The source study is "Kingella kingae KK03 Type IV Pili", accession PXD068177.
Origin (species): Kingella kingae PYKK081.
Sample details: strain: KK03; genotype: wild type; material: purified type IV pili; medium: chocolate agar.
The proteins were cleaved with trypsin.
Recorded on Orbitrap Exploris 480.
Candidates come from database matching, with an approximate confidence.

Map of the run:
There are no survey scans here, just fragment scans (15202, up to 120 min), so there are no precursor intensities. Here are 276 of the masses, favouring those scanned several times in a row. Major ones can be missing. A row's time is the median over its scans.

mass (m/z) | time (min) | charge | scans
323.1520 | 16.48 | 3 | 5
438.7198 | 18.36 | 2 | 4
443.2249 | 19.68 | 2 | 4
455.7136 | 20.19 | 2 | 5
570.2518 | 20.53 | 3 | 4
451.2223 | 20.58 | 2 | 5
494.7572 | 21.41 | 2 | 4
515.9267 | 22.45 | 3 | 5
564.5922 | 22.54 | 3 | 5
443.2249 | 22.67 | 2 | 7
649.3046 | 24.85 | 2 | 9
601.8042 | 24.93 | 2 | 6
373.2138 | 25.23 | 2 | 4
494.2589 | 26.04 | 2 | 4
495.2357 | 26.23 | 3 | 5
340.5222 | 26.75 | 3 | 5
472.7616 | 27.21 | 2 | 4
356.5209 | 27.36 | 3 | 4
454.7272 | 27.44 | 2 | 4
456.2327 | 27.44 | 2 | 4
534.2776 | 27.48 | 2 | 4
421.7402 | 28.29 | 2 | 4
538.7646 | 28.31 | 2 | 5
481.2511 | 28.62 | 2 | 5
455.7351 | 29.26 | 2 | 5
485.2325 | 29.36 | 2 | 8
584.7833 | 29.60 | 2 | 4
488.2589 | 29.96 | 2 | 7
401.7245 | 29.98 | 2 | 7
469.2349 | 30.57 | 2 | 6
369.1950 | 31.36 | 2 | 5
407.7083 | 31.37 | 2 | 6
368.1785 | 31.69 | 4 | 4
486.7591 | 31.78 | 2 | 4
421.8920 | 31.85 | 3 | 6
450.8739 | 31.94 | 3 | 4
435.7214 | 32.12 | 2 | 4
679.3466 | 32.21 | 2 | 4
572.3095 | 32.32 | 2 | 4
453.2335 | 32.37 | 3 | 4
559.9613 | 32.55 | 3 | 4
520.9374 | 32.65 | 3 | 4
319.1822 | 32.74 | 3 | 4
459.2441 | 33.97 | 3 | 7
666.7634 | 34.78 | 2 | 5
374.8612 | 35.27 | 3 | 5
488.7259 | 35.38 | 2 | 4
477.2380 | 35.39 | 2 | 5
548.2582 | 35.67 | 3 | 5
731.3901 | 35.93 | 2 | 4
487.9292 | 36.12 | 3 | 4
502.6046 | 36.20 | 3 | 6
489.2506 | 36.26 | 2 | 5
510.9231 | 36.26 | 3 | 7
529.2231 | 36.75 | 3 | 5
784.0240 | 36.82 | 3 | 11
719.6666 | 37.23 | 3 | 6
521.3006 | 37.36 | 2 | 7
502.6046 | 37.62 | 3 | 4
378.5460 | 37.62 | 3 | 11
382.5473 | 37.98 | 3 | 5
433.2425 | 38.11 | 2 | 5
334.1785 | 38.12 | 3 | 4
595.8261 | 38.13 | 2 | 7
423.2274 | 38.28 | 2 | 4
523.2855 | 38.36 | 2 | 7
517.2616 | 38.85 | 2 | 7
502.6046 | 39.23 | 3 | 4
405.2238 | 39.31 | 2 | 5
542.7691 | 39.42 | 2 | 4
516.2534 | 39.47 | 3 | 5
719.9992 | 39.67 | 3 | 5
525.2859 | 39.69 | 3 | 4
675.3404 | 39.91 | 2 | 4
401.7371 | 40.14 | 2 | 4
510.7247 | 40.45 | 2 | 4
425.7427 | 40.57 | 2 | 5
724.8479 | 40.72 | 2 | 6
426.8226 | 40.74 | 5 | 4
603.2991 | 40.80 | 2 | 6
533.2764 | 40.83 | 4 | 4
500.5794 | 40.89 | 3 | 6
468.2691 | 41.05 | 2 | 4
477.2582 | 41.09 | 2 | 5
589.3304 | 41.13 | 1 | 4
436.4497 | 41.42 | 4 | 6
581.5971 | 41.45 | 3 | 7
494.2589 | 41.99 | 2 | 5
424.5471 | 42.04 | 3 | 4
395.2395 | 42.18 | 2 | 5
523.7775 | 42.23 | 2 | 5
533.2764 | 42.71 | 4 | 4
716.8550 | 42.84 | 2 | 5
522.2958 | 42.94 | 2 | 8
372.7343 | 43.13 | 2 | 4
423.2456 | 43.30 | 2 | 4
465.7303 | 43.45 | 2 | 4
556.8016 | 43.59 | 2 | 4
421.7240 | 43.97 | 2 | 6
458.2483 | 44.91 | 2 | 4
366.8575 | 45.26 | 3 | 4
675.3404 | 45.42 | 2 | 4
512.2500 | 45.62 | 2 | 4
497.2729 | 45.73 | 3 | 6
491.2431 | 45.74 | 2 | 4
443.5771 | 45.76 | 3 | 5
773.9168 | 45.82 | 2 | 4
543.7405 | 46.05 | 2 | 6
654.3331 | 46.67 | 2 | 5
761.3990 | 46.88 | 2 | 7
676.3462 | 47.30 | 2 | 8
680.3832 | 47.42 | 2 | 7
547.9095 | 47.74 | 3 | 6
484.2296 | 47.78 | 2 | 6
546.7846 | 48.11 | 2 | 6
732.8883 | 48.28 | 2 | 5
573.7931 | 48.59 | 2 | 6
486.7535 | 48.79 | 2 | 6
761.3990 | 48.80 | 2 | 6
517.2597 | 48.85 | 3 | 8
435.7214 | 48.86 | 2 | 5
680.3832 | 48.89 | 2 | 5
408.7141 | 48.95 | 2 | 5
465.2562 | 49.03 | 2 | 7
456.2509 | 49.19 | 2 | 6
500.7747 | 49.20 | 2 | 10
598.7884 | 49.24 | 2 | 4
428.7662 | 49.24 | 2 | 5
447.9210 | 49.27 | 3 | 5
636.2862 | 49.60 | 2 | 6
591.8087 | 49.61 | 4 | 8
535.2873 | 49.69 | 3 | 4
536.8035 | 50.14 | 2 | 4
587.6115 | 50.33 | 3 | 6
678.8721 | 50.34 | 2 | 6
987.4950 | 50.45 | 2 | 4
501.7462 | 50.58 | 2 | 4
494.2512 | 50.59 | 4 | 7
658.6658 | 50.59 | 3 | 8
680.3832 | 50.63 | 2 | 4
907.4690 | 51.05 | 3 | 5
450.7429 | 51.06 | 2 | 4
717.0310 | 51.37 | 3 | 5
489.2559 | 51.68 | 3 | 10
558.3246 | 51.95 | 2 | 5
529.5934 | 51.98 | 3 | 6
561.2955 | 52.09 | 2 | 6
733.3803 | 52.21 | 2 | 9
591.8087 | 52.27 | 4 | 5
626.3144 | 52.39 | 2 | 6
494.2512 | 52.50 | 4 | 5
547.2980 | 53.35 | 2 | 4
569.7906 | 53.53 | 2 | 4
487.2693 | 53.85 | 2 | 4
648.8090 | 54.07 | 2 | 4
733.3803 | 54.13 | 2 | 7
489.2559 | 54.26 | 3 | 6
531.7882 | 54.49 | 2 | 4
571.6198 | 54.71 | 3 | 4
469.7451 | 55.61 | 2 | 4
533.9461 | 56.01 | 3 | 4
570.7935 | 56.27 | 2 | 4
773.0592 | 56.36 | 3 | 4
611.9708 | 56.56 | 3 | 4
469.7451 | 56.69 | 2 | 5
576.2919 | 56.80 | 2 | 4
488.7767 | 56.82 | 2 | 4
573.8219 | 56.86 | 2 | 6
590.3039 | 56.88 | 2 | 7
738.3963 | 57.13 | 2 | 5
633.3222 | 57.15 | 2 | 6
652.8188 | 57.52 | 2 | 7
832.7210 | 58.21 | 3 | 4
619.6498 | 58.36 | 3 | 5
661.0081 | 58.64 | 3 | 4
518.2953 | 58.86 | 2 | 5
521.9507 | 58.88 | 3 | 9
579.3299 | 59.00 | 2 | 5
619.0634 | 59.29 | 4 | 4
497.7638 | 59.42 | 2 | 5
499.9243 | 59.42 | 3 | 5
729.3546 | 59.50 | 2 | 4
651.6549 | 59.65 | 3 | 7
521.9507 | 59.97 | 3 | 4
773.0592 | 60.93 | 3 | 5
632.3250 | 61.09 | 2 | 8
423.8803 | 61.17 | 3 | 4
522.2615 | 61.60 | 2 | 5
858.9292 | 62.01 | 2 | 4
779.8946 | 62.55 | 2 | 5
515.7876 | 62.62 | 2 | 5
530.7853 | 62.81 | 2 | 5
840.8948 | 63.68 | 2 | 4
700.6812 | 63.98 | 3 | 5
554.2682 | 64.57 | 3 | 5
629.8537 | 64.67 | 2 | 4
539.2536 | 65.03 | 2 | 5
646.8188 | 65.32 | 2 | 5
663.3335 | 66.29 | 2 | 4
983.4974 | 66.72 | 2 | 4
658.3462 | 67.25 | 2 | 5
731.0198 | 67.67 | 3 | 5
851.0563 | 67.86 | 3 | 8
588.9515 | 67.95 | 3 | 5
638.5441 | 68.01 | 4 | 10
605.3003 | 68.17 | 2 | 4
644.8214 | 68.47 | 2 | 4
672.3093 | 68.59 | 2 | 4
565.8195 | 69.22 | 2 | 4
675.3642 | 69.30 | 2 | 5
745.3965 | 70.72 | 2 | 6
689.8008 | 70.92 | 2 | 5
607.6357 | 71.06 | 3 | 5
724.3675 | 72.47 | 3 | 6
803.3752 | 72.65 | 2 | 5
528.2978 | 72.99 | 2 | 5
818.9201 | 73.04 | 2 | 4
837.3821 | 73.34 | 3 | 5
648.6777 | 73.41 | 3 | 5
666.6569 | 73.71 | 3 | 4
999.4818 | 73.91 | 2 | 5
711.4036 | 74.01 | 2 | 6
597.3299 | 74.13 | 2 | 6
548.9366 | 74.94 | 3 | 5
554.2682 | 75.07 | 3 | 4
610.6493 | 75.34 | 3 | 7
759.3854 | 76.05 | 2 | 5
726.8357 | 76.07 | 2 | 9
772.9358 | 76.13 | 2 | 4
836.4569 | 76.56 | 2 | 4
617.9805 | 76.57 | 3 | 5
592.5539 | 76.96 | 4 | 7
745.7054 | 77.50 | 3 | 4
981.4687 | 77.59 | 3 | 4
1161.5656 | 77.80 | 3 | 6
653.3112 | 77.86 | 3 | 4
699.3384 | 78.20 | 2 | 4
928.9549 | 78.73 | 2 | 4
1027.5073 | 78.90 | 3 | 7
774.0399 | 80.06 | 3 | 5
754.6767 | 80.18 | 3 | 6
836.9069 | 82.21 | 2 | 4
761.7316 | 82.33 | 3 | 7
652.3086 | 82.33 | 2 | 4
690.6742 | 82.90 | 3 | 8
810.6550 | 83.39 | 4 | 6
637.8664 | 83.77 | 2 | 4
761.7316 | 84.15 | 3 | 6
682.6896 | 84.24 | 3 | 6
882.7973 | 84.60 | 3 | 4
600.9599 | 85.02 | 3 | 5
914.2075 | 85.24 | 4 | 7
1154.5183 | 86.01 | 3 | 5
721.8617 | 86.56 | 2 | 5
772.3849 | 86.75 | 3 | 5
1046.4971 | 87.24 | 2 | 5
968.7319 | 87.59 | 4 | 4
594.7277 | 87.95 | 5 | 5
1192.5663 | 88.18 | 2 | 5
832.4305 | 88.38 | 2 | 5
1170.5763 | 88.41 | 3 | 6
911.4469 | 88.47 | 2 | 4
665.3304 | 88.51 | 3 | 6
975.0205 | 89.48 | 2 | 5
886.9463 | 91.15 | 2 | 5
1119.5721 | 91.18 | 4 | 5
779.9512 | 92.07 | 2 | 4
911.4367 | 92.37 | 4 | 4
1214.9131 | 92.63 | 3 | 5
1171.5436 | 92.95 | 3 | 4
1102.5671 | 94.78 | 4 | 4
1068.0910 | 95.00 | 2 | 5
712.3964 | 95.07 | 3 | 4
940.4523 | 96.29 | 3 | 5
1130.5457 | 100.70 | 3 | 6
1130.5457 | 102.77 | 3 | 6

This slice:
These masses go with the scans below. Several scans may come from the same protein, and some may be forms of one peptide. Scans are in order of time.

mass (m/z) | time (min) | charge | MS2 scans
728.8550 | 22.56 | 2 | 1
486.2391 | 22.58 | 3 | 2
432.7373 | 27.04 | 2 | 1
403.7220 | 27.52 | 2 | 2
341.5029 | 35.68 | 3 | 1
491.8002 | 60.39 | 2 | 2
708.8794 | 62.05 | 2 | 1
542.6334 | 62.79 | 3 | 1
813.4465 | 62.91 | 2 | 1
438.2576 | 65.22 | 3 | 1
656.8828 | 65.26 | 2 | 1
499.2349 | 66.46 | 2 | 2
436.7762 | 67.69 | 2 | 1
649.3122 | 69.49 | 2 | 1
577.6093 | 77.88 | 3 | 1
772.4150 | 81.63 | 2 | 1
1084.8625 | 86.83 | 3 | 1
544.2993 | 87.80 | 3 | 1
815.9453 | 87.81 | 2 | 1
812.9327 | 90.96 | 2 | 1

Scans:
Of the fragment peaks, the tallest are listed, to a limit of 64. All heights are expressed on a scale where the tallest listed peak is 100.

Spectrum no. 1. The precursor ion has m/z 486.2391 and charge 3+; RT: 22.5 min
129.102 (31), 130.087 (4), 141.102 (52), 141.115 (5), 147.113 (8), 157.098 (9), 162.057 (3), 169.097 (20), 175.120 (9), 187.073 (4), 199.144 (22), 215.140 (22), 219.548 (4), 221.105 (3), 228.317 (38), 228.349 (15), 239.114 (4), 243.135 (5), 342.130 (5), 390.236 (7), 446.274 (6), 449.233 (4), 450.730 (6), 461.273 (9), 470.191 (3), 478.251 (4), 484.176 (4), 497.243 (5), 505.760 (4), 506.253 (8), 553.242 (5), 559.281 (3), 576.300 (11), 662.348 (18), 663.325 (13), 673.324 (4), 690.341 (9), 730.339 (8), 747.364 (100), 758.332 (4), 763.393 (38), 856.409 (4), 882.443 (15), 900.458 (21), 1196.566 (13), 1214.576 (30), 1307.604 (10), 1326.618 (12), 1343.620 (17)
Peak labels: y1 = 175.120 | y4 = 446.274 | y6 = 662.348 | y7 = 763.393 | y8 = 900.458 | y8^2 = 450.730 | y11 = 1214.576 | y12 = 1343.620 | b2 = 243.135 | y8-H2O = 882.443 | y9-H2O^2 = 505.760 | y9-NH3^2 = 506.253 | y11-H2O = 1196.566 | a2 = 215.140
Proposed sequence: IEGEQHTSEATVR
Confidence in the match: 0.99
From: Outer membrane protein assembly factor BamA (bamA, A0AAX2J2Y1)

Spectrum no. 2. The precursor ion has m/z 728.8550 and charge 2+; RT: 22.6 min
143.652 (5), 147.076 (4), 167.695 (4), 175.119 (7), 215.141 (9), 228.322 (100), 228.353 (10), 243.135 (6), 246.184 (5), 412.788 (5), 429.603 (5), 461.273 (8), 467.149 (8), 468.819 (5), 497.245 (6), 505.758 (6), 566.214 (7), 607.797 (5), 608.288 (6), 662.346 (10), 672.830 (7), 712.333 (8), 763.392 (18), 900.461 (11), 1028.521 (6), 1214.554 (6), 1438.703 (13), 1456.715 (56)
The same neutral mass as scan 1, in a different charge state and at about the same time. Recurring here: that scan's b2, y1, y6, y7, y8 and y11.
Peak labels: y1 = 175.119 | y6 = 662.346 | y7 = 763.392 | y8 = 900.461 | y9 = 1028.521 | y11 = 1214.554 | y11^2 = 607.797 | b2 = 243.135 | y9-H2O^2 = 505.758 | a2 = 215.141
Proposed sequence: IEGEQHTSEATVR
Confidence in the match: 0.99
From: Outer membrane protein assembly factor BamA (bamA, A0AAX2J2Y1)

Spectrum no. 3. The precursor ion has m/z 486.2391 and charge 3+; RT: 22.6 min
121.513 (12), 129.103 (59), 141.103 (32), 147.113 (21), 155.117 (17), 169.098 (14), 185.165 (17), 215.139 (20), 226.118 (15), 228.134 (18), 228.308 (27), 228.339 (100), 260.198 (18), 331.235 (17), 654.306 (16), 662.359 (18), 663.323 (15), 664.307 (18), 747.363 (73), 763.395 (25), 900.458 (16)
Same precursor as scan 1 and at about the same time. Shared peaks include that scan's y6, y7 and y8.
Peak labels: y6 = 662.359 | y7 = 763.395 | y8 = 900.458 | a2 = 215.139
Proposed sequence: IEGEQHTSEATVR
Confidence in the match: 0.90
From: Outer membrane protein assembly factor BamA (bamA, A0AAX2J2Y1)

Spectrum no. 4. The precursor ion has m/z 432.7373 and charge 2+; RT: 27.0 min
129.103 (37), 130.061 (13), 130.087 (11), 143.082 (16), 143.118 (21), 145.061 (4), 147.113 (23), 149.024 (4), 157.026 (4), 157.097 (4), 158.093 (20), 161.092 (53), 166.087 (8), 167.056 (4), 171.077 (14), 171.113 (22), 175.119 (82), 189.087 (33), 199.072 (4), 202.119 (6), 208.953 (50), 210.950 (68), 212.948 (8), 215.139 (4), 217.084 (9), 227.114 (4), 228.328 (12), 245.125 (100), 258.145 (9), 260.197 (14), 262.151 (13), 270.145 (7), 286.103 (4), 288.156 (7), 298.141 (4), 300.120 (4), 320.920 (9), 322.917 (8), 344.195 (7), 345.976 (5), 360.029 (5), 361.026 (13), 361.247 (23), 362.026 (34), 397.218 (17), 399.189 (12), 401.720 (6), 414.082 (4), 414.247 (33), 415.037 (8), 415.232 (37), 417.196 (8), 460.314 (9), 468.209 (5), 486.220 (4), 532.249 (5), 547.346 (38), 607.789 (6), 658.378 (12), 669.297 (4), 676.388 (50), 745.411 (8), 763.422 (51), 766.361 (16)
Peak labels: y1 = 147.113 | y2 = 260.197 | y3 = 361.247 | y4 = 460.314 | y5 = 547.346 | y6 = 676.388 | y7 = 763.422 | b2 = 189.087 | y1-H2O = 129.103 | y1-NH3 = 130.087 | y6-H2O = 658.378 | y7-H2O = 745.411 | b2-H2O = 171.077 | b3-H2O = 300.120 | b5-H2O = 486.220 | a2 = 161.092 | int. SVT-H2O = 270.145 | int. SVT = 288.156 | int. ESVT = 417.196
Proposed sequence: TSESVTIK
Confidence in the match: 0.99
From: Outer membrane protein assembly factor BamA (bamA, A0AAX2J2Y1)

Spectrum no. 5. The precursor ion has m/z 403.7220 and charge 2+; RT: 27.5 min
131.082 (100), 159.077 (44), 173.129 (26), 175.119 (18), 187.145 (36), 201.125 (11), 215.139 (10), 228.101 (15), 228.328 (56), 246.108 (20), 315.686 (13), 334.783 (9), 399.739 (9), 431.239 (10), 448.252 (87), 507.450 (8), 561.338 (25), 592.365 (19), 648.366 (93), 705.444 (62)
Peak labels: y1 = 175.119 | y4 = 448.252 | y5 = 561.338 | y6 = 648.366 | b2 = 159.077 | b3 = 246.108 | y6-H2O^2 = 315.686 | b3-H2O = 228.101 | a2 = 131.082 | int. SL-CO = 173.129 | int. SL = 201.125
Proposed sequence: SASLSVSR
Confidence in the match: 0.99
From: Outer membrane protein assembly factor BamA (bamA, A0AAX2J2Y1)

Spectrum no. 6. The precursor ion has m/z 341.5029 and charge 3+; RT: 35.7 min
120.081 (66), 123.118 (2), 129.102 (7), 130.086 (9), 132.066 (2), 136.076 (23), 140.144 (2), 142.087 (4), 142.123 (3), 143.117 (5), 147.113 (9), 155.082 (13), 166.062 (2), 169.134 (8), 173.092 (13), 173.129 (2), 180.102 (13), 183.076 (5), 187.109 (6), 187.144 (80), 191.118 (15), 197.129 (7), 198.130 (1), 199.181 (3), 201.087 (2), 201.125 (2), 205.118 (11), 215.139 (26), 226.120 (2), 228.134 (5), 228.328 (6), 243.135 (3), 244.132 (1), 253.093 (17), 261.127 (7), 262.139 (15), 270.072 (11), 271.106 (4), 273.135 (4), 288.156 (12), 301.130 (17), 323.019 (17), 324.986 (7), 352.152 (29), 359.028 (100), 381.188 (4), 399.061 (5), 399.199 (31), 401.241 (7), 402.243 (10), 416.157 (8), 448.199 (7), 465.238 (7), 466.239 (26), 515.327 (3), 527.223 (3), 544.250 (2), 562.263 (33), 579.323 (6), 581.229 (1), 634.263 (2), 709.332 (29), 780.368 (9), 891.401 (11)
Peak labels: y1 = 147.113 | y2 = 262.139 | y3 = 399.199 | y4 = 562.263 | y5 = 709.332 | y6 = 780.368 | b2 = 243.135 | b6^2 = 381.188 | y1-H2O = 129.102 | y1-NH3 = 130.086 | y2-H2O = 244.132 | y4-H2O = 544.250 | y7-H2O = 891.401 | a2 = 215.139 | int. YHD = 416.157 | int. FYH = 448.199 | immonium F = 120.081 | immonium Y = 136.076
Proposed sequence: LEAFYHDK
Confidence in the match: 0.99
From: Outer membrane protein assembly factor BamA (bamA, A0AAX2J2Y1)

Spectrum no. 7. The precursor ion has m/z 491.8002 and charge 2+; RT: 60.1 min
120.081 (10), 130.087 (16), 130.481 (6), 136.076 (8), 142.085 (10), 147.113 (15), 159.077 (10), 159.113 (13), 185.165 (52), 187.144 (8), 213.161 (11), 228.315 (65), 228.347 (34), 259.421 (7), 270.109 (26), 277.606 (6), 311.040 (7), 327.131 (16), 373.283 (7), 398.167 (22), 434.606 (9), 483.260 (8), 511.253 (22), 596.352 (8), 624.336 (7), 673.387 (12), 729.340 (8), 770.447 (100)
Peak labels: y1 = 147.113 | y3 = 373.283 | y6 = 673.387 | y7 = 770.447 | b2 = 213.161 | y1-NH3 = 130.087 | a2 = 185.165 | int. PND = 327.131 | int. PNDA = 398.167 | int. PNDAI = 511.253 | int. PNDAIL = 624.336
Proposed sequence: VLPNDAILK
Confidence in the match: 0.98
From: Outer membrane protein assembly factor BamA (bamA, A0AAX2J2Y1)

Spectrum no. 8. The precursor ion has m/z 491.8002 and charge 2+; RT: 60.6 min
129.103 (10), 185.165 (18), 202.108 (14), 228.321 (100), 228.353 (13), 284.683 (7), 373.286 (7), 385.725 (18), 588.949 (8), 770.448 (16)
Peak labels: y3 = 373.286 | y7 = 770.448 | y7^2 = 385.725 | y1-H2O = 129.103 | a2 = 185.165
Proposed sequence: VLPNDAILK
Confidence in the match: 0.90
From: Outer membrane protein assembly factor BamA (bamA, A0AAX2J2Y1)

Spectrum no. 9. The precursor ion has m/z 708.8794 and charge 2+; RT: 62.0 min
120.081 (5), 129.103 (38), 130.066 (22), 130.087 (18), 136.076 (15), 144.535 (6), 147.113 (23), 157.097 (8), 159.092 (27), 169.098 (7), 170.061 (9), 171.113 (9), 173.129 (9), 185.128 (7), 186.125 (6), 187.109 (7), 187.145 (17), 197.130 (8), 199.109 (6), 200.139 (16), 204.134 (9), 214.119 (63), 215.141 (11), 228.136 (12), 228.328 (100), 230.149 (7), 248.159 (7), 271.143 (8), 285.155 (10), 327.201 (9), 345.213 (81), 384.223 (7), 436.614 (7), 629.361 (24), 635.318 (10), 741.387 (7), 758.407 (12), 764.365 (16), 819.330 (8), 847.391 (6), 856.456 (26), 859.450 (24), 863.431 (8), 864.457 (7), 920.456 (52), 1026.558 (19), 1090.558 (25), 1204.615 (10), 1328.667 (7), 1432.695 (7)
Peak labels: y1 = 147.113 | y5 = 635.318 | y6 = 764.365 | y7 = 863.431 | y8 = 920.456 | y10 = 1090.558 | b2 = 214.119 | b3 = 327.201 | b4 = 384.223 | y1-H2O = 129.103 | y1-NH3 = 130.087 | y8-CH4SO = 856.456 | y10-CH4SO = 1026.558 | a2 = 186.125 | int. GLG = 228.136 | int. NIG = 285.155
Proposed sequence: VNIGLGVENM[Oxidation]QVK
Confidence in the match: 0.99
From: Outer membrane protein assembly factor BamA (bamA, A0AAX2J2Y1)

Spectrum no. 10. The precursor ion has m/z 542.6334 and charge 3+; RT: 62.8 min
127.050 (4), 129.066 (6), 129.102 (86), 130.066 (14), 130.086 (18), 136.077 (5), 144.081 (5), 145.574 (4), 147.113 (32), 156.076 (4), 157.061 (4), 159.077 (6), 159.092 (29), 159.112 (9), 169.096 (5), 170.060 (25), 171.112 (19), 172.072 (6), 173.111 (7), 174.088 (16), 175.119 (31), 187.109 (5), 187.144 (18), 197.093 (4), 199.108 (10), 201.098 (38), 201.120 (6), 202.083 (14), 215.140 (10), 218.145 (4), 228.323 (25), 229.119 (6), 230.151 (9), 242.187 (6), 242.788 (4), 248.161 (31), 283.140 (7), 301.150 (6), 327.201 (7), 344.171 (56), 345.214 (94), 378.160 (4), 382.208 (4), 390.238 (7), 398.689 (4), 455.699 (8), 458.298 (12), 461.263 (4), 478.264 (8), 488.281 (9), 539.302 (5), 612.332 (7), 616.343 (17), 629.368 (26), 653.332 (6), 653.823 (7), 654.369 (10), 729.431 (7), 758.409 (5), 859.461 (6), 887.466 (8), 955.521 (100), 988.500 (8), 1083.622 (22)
Peak labels: y1 = 175.119 | y4 = 488.281 | y5 = 616.343 | y6 = 729.431 | y8 = 955.521 | y8^2 = 478.264 | y9 = 1083.622 | b2 = 202.083 | b3 = 301.150 | y11-H2O^2 = 654.369 | b3-H2O = 283.140 | a2 = 174.088
Proposed sequence: NSVEIKPEIQELAR
Confidence in the match: 0.99
From: Outer membrane protein assembly factor BamA (bamA, A0AAX2J2Y1)

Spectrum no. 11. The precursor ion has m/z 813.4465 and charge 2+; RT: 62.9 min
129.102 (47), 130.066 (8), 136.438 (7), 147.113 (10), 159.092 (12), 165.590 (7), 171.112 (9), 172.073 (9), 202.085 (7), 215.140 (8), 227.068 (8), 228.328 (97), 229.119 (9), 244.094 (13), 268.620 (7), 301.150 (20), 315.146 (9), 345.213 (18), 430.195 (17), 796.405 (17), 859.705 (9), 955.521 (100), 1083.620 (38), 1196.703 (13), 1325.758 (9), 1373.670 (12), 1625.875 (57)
The same neutral mass as scan 10, at another charge and at about the same time. The peaks in common include scan 10's b2, b3, y8 and y9.
Peak labels: y8 = 955.521 | y9 = 1083.620 | y10 = 1196.703 | y11 = 1325.758 | b2 = 202.085 | b3 = 301.150 | b4 = 430.195
Proposed sequence: NSVEIKPEIQELAR
Confidence in the match: 0.90
From: Outer membrane protein assembly factor BamA (bamA, A0AAX2J2Y1)

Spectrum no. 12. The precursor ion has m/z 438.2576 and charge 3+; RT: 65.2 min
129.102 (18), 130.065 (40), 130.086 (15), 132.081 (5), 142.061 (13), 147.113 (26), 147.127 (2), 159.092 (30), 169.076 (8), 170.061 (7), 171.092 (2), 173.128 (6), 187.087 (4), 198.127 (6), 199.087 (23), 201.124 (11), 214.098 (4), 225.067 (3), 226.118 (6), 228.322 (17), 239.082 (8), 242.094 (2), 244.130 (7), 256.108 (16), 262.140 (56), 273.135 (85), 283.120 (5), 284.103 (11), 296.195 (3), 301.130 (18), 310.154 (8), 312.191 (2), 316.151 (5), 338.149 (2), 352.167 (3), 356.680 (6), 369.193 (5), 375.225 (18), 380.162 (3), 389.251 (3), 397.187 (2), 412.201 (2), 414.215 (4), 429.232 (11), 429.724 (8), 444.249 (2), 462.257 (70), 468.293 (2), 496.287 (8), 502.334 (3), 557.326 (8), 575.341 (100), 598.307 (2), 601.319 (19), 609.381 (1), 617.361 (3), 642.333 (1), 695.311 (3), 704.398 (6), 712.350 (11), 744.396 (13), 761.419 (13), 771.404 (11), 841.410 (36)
Peak labels: y3 = 389.251 | y4 = 502.334 | y5 = 617.361 | y6 = 704.398 | b4 = 496.287 | a4 = 468.293
Proposed sequence: ERPIISDLTIR
Confidence in the match: 0.90
From: Outer membrane protein assembly factor BamA (bamA, A0AAX2J2Y1)
Likely also present: NWLSIDK, 2+, precursor 438.23. Ions: y1 = 147.113 | y2 = 262.140 | b2 = 301.130 | y3 = 375.225 | b3 = 414.215 | y4 = 462.257 | y5 = 575.341 | y6 = 761.419

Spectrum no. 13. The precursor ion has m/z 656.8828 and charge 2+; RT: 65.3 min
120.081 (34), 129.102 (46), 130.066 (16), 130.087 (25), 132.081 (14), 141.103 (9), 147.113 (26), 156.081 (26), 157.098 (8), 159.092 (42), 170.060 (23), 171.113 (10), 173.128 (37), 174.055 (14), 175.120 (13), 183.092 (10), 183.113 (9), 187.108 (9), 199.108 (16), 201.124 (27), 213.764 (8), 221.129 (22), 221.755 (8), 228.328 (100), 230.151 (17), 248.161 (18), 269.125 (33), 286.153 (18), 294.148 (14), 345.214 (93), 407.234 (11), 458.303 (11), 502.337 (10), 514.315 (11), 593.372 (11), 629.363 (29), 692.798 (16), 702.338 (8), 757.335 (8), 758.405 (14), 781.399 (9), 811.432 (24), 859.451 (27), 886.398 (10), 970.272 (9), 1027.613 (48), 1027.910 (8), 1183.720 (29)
Peak labels: y1 = 175.120 | y4 = 502.337 | y9 = 1027.613 | y9^2 = 514.315 | y10 = 1183.720 | b2 = 286.153 | b7 = 811.432 | b2-NH3 = 269.125
Proposed sequence: ERPIISDLTIR
Confidence in the match: 0.90
From: Outer membrane protein assembly factor BamA (bamA, A0AAX2J2Y1)

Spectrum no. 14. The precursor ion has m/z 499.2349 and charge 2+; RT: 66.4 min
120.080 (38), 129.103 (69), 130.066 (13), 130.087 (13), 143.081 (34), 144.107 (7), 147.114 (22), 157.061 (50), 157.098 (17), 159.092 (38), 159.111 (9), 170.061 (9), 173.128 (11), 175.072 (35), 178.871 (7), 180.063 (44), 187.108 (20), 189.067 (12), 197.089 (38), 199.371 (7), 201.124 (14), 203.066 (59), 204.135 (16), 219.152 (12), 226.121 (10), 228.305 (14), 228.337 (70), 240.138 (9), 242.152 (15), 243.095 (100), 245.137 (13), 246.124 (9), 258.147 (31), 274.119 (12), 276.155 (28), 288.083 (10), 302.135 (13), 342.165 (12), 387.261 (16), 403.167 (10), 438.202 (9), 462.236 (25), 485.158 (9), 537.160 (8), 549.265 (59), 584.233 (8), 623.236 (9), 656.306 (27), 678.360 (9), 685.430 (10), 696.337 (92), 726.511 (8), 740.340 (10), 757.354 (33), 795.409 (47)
Peak labels: y1 = 147.114 | y2 = 276.155 | y3 = 462.236 | y4 = 549.265 | y5 = 696.337 | y6 = 795.409 | b2 = 203.066 | b3 = 302.135 | y1-H2O = 129.103 | y1-NH3 = 130.087 | y2-H2O = 258.147 | a2 = 175.072 | immonium F = 120.080 | immonium W = 159.092
Proposed sequence: SDVFSWEK
Confidence in the match: 0.99
From: Outer membrane protein assembly factor BamA (bamA, A0AAX2J2Y1)

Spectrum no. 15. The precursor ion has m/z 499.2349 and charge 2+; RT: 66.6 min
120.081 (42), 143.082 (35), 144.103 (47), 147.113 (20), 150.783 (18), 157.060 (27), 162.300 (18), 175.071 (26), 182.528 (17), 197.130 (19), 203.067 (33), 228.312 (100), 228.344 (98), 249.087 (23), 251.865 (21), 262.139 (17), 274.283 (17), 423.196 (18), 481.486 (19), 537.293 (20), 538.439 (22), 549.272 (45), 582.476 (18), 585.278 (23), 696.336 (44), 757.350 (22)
Same precursor as scan 14 and at about the same time. Shared peaks include that scan's b2, y1, y4 and y5.
Peak labels: y1 = 147.113 | y4 = 549.272 | y5 = 696.336 | b2 = 203.067 | a2 = 175.071 | immonium F = 120.081
Proposed sequence: SDVFSWEK
Confidence in the match: 0.98
From: Outer membrane protein assembly factor BamA (bamA, A0AAX2J2Y1)

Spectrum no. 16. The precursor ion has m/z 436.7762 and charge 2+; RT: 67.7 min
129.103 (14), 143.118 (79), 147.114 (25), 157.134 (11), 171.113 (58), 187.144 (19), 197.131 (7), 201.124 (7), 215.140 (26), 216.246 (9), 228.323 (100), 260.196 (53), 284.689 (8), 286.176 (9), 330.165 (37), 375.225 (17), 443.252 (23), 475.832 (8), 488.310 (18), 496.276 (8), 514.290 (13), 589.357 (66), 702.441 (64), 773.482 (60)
Peak labels: y1 = 147.114 | y2 = 260.196 | y3 = 375.225 | y4 = 488.310 | y5 = 589.357 | y6 = 702.441 | y7 = 773.482 | b2 = 171.113 | y1-H2O = 129.103 | y5-H2O^2 = 286.176 | a2 = 143.118 | int. IT-CO = 187.144 | int. IT-H2O = 197.131 | int. IT = 215.140 | int. TID = 330.165 | int. ITID = 443.252
Proposed sequence: VAITIDIK
Confidence in the match: 0.99
From: Outer membrane protein assembly factor BamA (bamA, A0AAX2J2Y1)

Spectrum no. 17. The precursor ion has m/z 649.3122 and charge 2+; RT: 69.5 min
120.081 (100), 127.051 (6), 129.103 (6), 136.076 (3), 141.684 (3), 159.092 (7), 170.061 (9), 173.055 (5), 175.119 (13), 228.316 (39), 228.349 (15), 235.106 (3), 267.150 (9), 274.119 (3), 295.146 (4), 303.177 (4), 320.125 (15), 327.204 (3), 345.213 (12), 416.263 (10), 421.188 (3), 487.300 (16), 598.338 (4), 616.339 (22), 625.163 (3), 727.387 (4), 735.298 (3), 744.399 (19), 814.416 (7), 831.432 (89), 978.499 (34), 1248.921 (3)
Peak labels: y1 = 175.119 | y2 = 303.177 | y3 = 416.263 | y4 = 487.300 | y5 = 616.339 | y6 = 744.399 | y7 = 831.432 | y8 = 978.499 | b2 = 173.055 | b3 = 320.125 | int. FS = 235.106 | int. FF-CO = 267.150 | int. FF = 295.146 | immonium F = 120.081
Proposed sequence: GDFFSQEALQR
Confidence in the match: 0.99
From: Outer membrane protein assembly factor BamA (bamA, A0AAX2J2Y1)

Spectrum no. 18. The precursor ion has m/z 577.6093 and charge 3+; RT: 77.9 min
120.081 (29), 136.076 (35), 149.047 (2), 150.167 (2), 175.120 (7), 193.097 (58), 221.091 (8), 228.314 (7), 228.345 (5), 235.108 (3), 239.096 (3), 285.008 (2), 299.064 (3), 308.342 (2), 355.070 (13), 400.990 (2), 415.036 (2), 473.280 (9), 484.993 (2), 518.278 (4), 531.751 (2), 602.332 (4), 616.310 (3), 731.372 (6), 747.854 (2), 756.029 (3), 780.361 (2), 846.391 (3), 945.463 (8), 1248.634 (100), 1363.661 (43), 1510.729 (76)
Peak labels: y1 = 175.120 | y4 = 473.280 | y5 = 602.332 | y6 = 731.372 | y7 = 846.391 | y8 = 945.463 | y10 = 1248.634 | y11 = 1363.661 | y12 = 1510.729 | b2 = 221.091 | y10-NH3^2 = 616.310 | a2 = 193.097 | immonium F = 120.081 | immonium Y = 136.076
Proposed sequence: GYFDFRVDEEGLQR
Confidence in the match: 0.99
From: Outer membrane protein assembly factor BamA (bamA, A0AAX2J2Y1)

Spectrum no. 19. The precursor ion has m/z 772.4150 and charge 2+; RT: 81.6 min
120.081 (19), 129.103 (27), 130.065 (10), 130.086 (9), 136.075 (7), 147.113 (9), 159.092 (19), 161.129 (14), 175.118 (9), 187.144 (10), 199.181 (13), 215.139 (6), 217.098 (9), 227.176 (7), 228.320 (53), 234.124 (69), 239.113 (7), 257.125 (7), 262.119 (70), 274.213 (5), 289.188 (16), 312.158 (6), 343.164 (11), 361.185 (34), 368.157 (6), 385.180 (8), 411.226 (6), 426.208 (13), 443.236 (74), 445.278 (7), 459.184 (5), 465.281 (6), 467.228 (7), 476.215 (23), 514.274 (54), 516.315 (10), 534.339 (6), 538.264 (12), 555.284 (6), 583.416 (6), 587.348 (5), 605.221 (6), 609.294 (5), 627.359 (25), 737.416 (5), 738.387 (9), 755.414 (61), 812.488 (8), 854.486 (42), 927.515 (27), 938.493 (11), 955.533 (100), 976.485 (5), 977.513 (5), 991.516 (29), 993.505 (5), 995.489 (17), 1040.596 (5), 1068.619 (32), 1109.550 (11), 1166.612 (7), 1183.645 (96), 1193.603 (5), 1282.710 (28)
Peak labels: y1 = 175.118 | y4 = 443.236 | y5 = 514.274 | y6 = 627.359 | y7 = 755.414 | y8 = 854.486 | y9 = 955.533 | y10 = 1068.619 | y11 = 1183.645 | y12 = 1282.710 | b2 = 262.119 | b3 = 361.185 | b4 = 476.215 | y4-NH3 = 426.208 | y7-NH3 = 738.387 | y11-NH3 = 1166.612 | b4-NH3 = 459.184 | a2 = 234.124 | int. IT-CO = 187.144 | int. IT = 215.139 | immonium F = 120.081
Proposed sequence: NFVDITVQIAPGNR
Confidence in the match: 0.99
From: Outer membrane protein assembly factor BamA (bamA, A0AAX2J2Y1)

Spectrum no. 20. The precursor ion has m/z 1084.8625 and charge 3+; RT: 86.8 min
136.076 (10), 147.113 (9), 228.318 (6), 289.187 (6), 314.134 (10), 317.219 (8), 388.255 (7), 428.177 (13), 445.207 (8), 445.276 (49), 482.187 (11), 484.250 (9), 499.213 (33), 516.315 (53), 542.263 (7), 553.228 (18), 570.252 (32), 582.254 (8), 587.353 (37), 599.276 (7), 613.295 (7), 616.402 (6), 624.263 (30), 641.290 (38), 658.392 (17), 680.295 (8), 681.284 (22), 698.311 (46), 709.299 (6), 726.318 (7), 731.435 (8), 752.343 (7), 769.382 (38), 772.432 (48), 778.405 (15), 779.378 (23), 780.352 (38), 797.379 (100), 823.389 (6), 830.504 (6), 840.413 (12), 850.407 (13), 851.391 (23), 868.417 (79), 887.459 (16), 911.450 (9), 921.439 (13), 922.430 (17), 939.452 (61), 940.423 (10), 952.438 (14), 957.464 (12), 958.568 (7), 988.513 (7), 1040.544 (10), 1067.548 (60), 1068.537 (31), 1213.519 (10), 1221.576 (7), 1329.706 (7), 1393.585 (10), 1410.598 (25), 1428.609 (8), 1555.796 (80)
Peak labels: y1 = 147.113 | y3 = 317.219 | y6 = 616.402 | y7 = 731.435 | y8 = 830.504 | y9 = 958.568 | y12 = 1329.706 | y14 = 1555.796 | y14^2 = 778.405 | b8 = 952.438 | b10 = 1213.519 | b12 = 1428.609 | b4-NH3 = 445.207 | b12-H2O = 1410.598 | immonium Y = 136.076
Proposed sequence: QLGYFEDVNM[Oxidation]QSAVVPENEQQVDLSVAVK
Confidence in the match: 0.90
From: Outer membrane protein assembly factor BamA (bamA, A0AAX2J2Y1)

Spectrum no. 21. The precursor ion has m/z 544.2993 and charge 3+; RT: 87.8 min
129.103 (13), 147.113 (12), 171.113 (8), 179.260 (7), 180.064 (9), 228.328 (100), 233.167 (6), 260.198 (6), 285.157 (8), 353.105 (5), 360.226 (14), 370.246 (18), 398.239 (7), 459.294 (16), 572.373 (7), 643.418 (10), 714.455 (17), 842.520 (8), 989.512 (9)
Peak labels: y1 = 147.113 | y2 = 260.198 | y4 = 459.294 | y5 = 572.373 | y6 = 643.418 | y7 = 714.455 | y8 = 842.520 | y1-H2O = 129.103 | y3-H2O = 370.246
Proposed sequence: LSNMETLQAALAQIK
Confidence in the match: 0.99
From: Outer membrane protein assembly factor BamA (bamA, A0AAX2J2Y1)

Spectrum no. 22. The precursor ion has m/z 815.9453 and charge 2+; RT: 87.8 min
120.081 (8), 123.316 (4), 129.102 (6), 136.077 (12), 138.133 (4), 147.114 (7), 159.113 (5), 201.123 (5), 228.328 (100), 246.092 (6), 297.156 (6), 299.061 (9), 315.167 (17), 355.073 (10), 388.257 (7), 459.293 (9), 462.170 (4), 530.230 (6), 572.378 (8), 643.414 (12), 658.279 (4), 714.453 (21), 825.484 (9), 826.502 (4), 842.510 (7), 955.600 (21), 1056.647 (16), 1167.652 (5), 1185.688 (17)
Same neutral mass as scan 21, in a different charge state and at about the same time. Shared peaks include scan 21's y1, y4, y5, y6, y7 and y8.
Peak labels: y1 = 147.114 | y3 = 388.257 | y4 = 459.293 | y5 = 572.378 | y6 = 643.414 | y7 = 714.453 | y8 = 842.510 | y9 = 955.600 | y10 = 1056.647 | y11 = 1185.688 | b2 = 201.123 | b3 = 315.167 | y1-H2O = 129.102 | y8-NH3 = 825.484 | b3-H2O = 297.156 | int. NM = 246.092 | int. SNME = 462.170
Proposed sequence: LSNMETLQAALAQIK
Confidence in the match: 0.99
From: Outer membrane protein assembly factor BamA (bamA, A0AAX2J2Y1)

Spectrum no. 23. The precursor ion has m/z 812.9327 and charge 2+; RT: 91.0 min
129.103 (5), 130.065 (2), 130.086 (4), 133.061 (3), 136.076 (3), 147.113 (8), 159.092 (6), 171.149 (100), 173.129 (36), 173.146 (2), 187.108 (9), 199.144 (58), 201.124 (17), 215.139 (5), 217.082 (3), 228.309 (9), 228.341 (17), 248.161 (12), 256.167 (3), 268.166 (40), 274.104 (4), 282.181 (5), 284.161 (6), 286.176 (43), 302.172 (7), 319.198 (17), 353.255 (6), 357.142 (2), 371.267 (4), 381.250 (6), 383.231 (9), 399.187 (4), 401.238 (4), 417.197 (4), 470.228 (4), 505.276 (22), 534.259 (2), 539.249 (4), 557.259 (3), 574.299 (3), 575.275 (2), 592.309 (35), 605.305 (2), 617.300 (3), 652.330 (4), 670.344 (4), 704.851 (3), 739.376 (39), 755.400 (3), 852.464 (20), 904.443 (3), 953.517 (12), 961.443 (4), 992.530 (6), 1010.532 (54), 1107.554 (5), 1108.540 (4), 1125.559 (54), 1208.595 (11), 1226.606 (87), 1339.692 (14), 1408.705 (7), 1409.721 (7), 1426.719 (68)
Peak labels: y1 = 147.113 | y2 = 248.161 | y3 = 319.198 | y4 = 505.276 | y5 = 592.309 | y6 = 739.376 | y7 = 852.464 | y8 = 953.517 | y9 = 1010.532 | y10 = 1125.559 | y11 = 1226.606 | y12 = 1339.692 | y12^2 = 670.344 | y13 = 1426.719 | b2 = 199.144 | b3 = 286.176 | y1-H2O = 129.103 | y1-NH3 = 130.086 | y3-NH3 = 302.172 | y5-H2O = 574.299 | y10-H2O = 1107.554 | y10-NH3 = 1108.540 | y11-H2O = 1208.595 | y13-H2O = 1408.705 | b3-H2O = 268.166 | b4-H2O = 381.250 | b8-H2O = 755.400 | a2 = 171.149 | int. SL-CO = 173.129 | int. VS = 187.108 | int. SL = 201.124 | int. LT = 215.139 | int. TD = 217.082 | int. TDG = 274.104 | int. VSLT = 401.238 | int. SLTD = 417.197 | immonium W = 159.092
Proposed sequence: VVSLTDGTLFSWATK
Confidence in the match: 0.99
From: Outer membrane protein assembly factor BamA (bamA, A0AAX2J2Y1)

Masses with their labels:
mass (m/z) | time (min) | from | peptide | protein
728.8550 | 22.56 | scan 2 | IEGEQHTSEATVR | bamA
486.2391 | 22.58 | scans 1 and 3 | IEGEQHTSEATVR | bamA
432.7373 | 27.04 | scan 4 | TSESVTIK | bamA
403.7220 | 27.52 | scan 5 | SASLSVSR | bamA
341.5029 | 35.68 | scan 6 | LEAFYHDK | bamA
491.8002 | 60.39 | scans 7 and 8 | VLPNDAILK | bamA
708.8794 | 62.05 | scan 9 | VNIGLGVENM[Oxidation]QVK | bamA
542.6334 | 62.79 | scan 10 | NSVEIKPEIQELAR | bamA
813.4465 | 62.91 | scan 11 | NSVEIKPEIQELAR | bamA
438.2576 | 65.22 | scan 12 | ERPIISDLTIR | bamA
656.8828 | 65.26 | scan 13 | ERPIISDLTIR | bamA
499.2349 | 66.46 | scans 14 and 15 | SDVFSWEK | bamA
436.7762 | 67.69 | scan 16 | VAITIDIK | bamA
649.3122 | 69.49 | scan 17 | GDFFSQEALQR | bamA
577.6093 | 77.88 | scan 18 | GYFDFRVDEEGLQR | bamA
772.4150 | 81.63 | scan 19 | NFVDITVQIAPGNR | bamA
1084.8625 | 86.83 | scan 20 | QLGYFEDVNM[Oxidation]QSAVVPENEQQVDLSVAVK | bamA
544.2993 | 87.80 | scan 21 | LSNMETLQAALAQIK | bamA
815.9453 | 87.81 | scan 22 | LSNMETLQAALAQIK | bamA
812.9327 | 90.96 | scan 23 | VVSLTDGTLFSWATK | bamA

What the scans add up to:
- Scans 1, 2, 3, 4, 5, 6, 7, 8, 9, 10, 11, 12, 13, 14, 15, 16, 17, 18, 19, 20, 21, 22 and 23: 16 peptides of Outer membrane protein assembly factor BamA (bamA, A0AAX2J2Y1). These scans cover residues 30-42, 89-99, 103-111, 163-173, 188-201, 204-211, 237-259, 267-288, 295-302, 340-354, 383-396, 441-469, 505-512 and 577-589 of its 843 residues.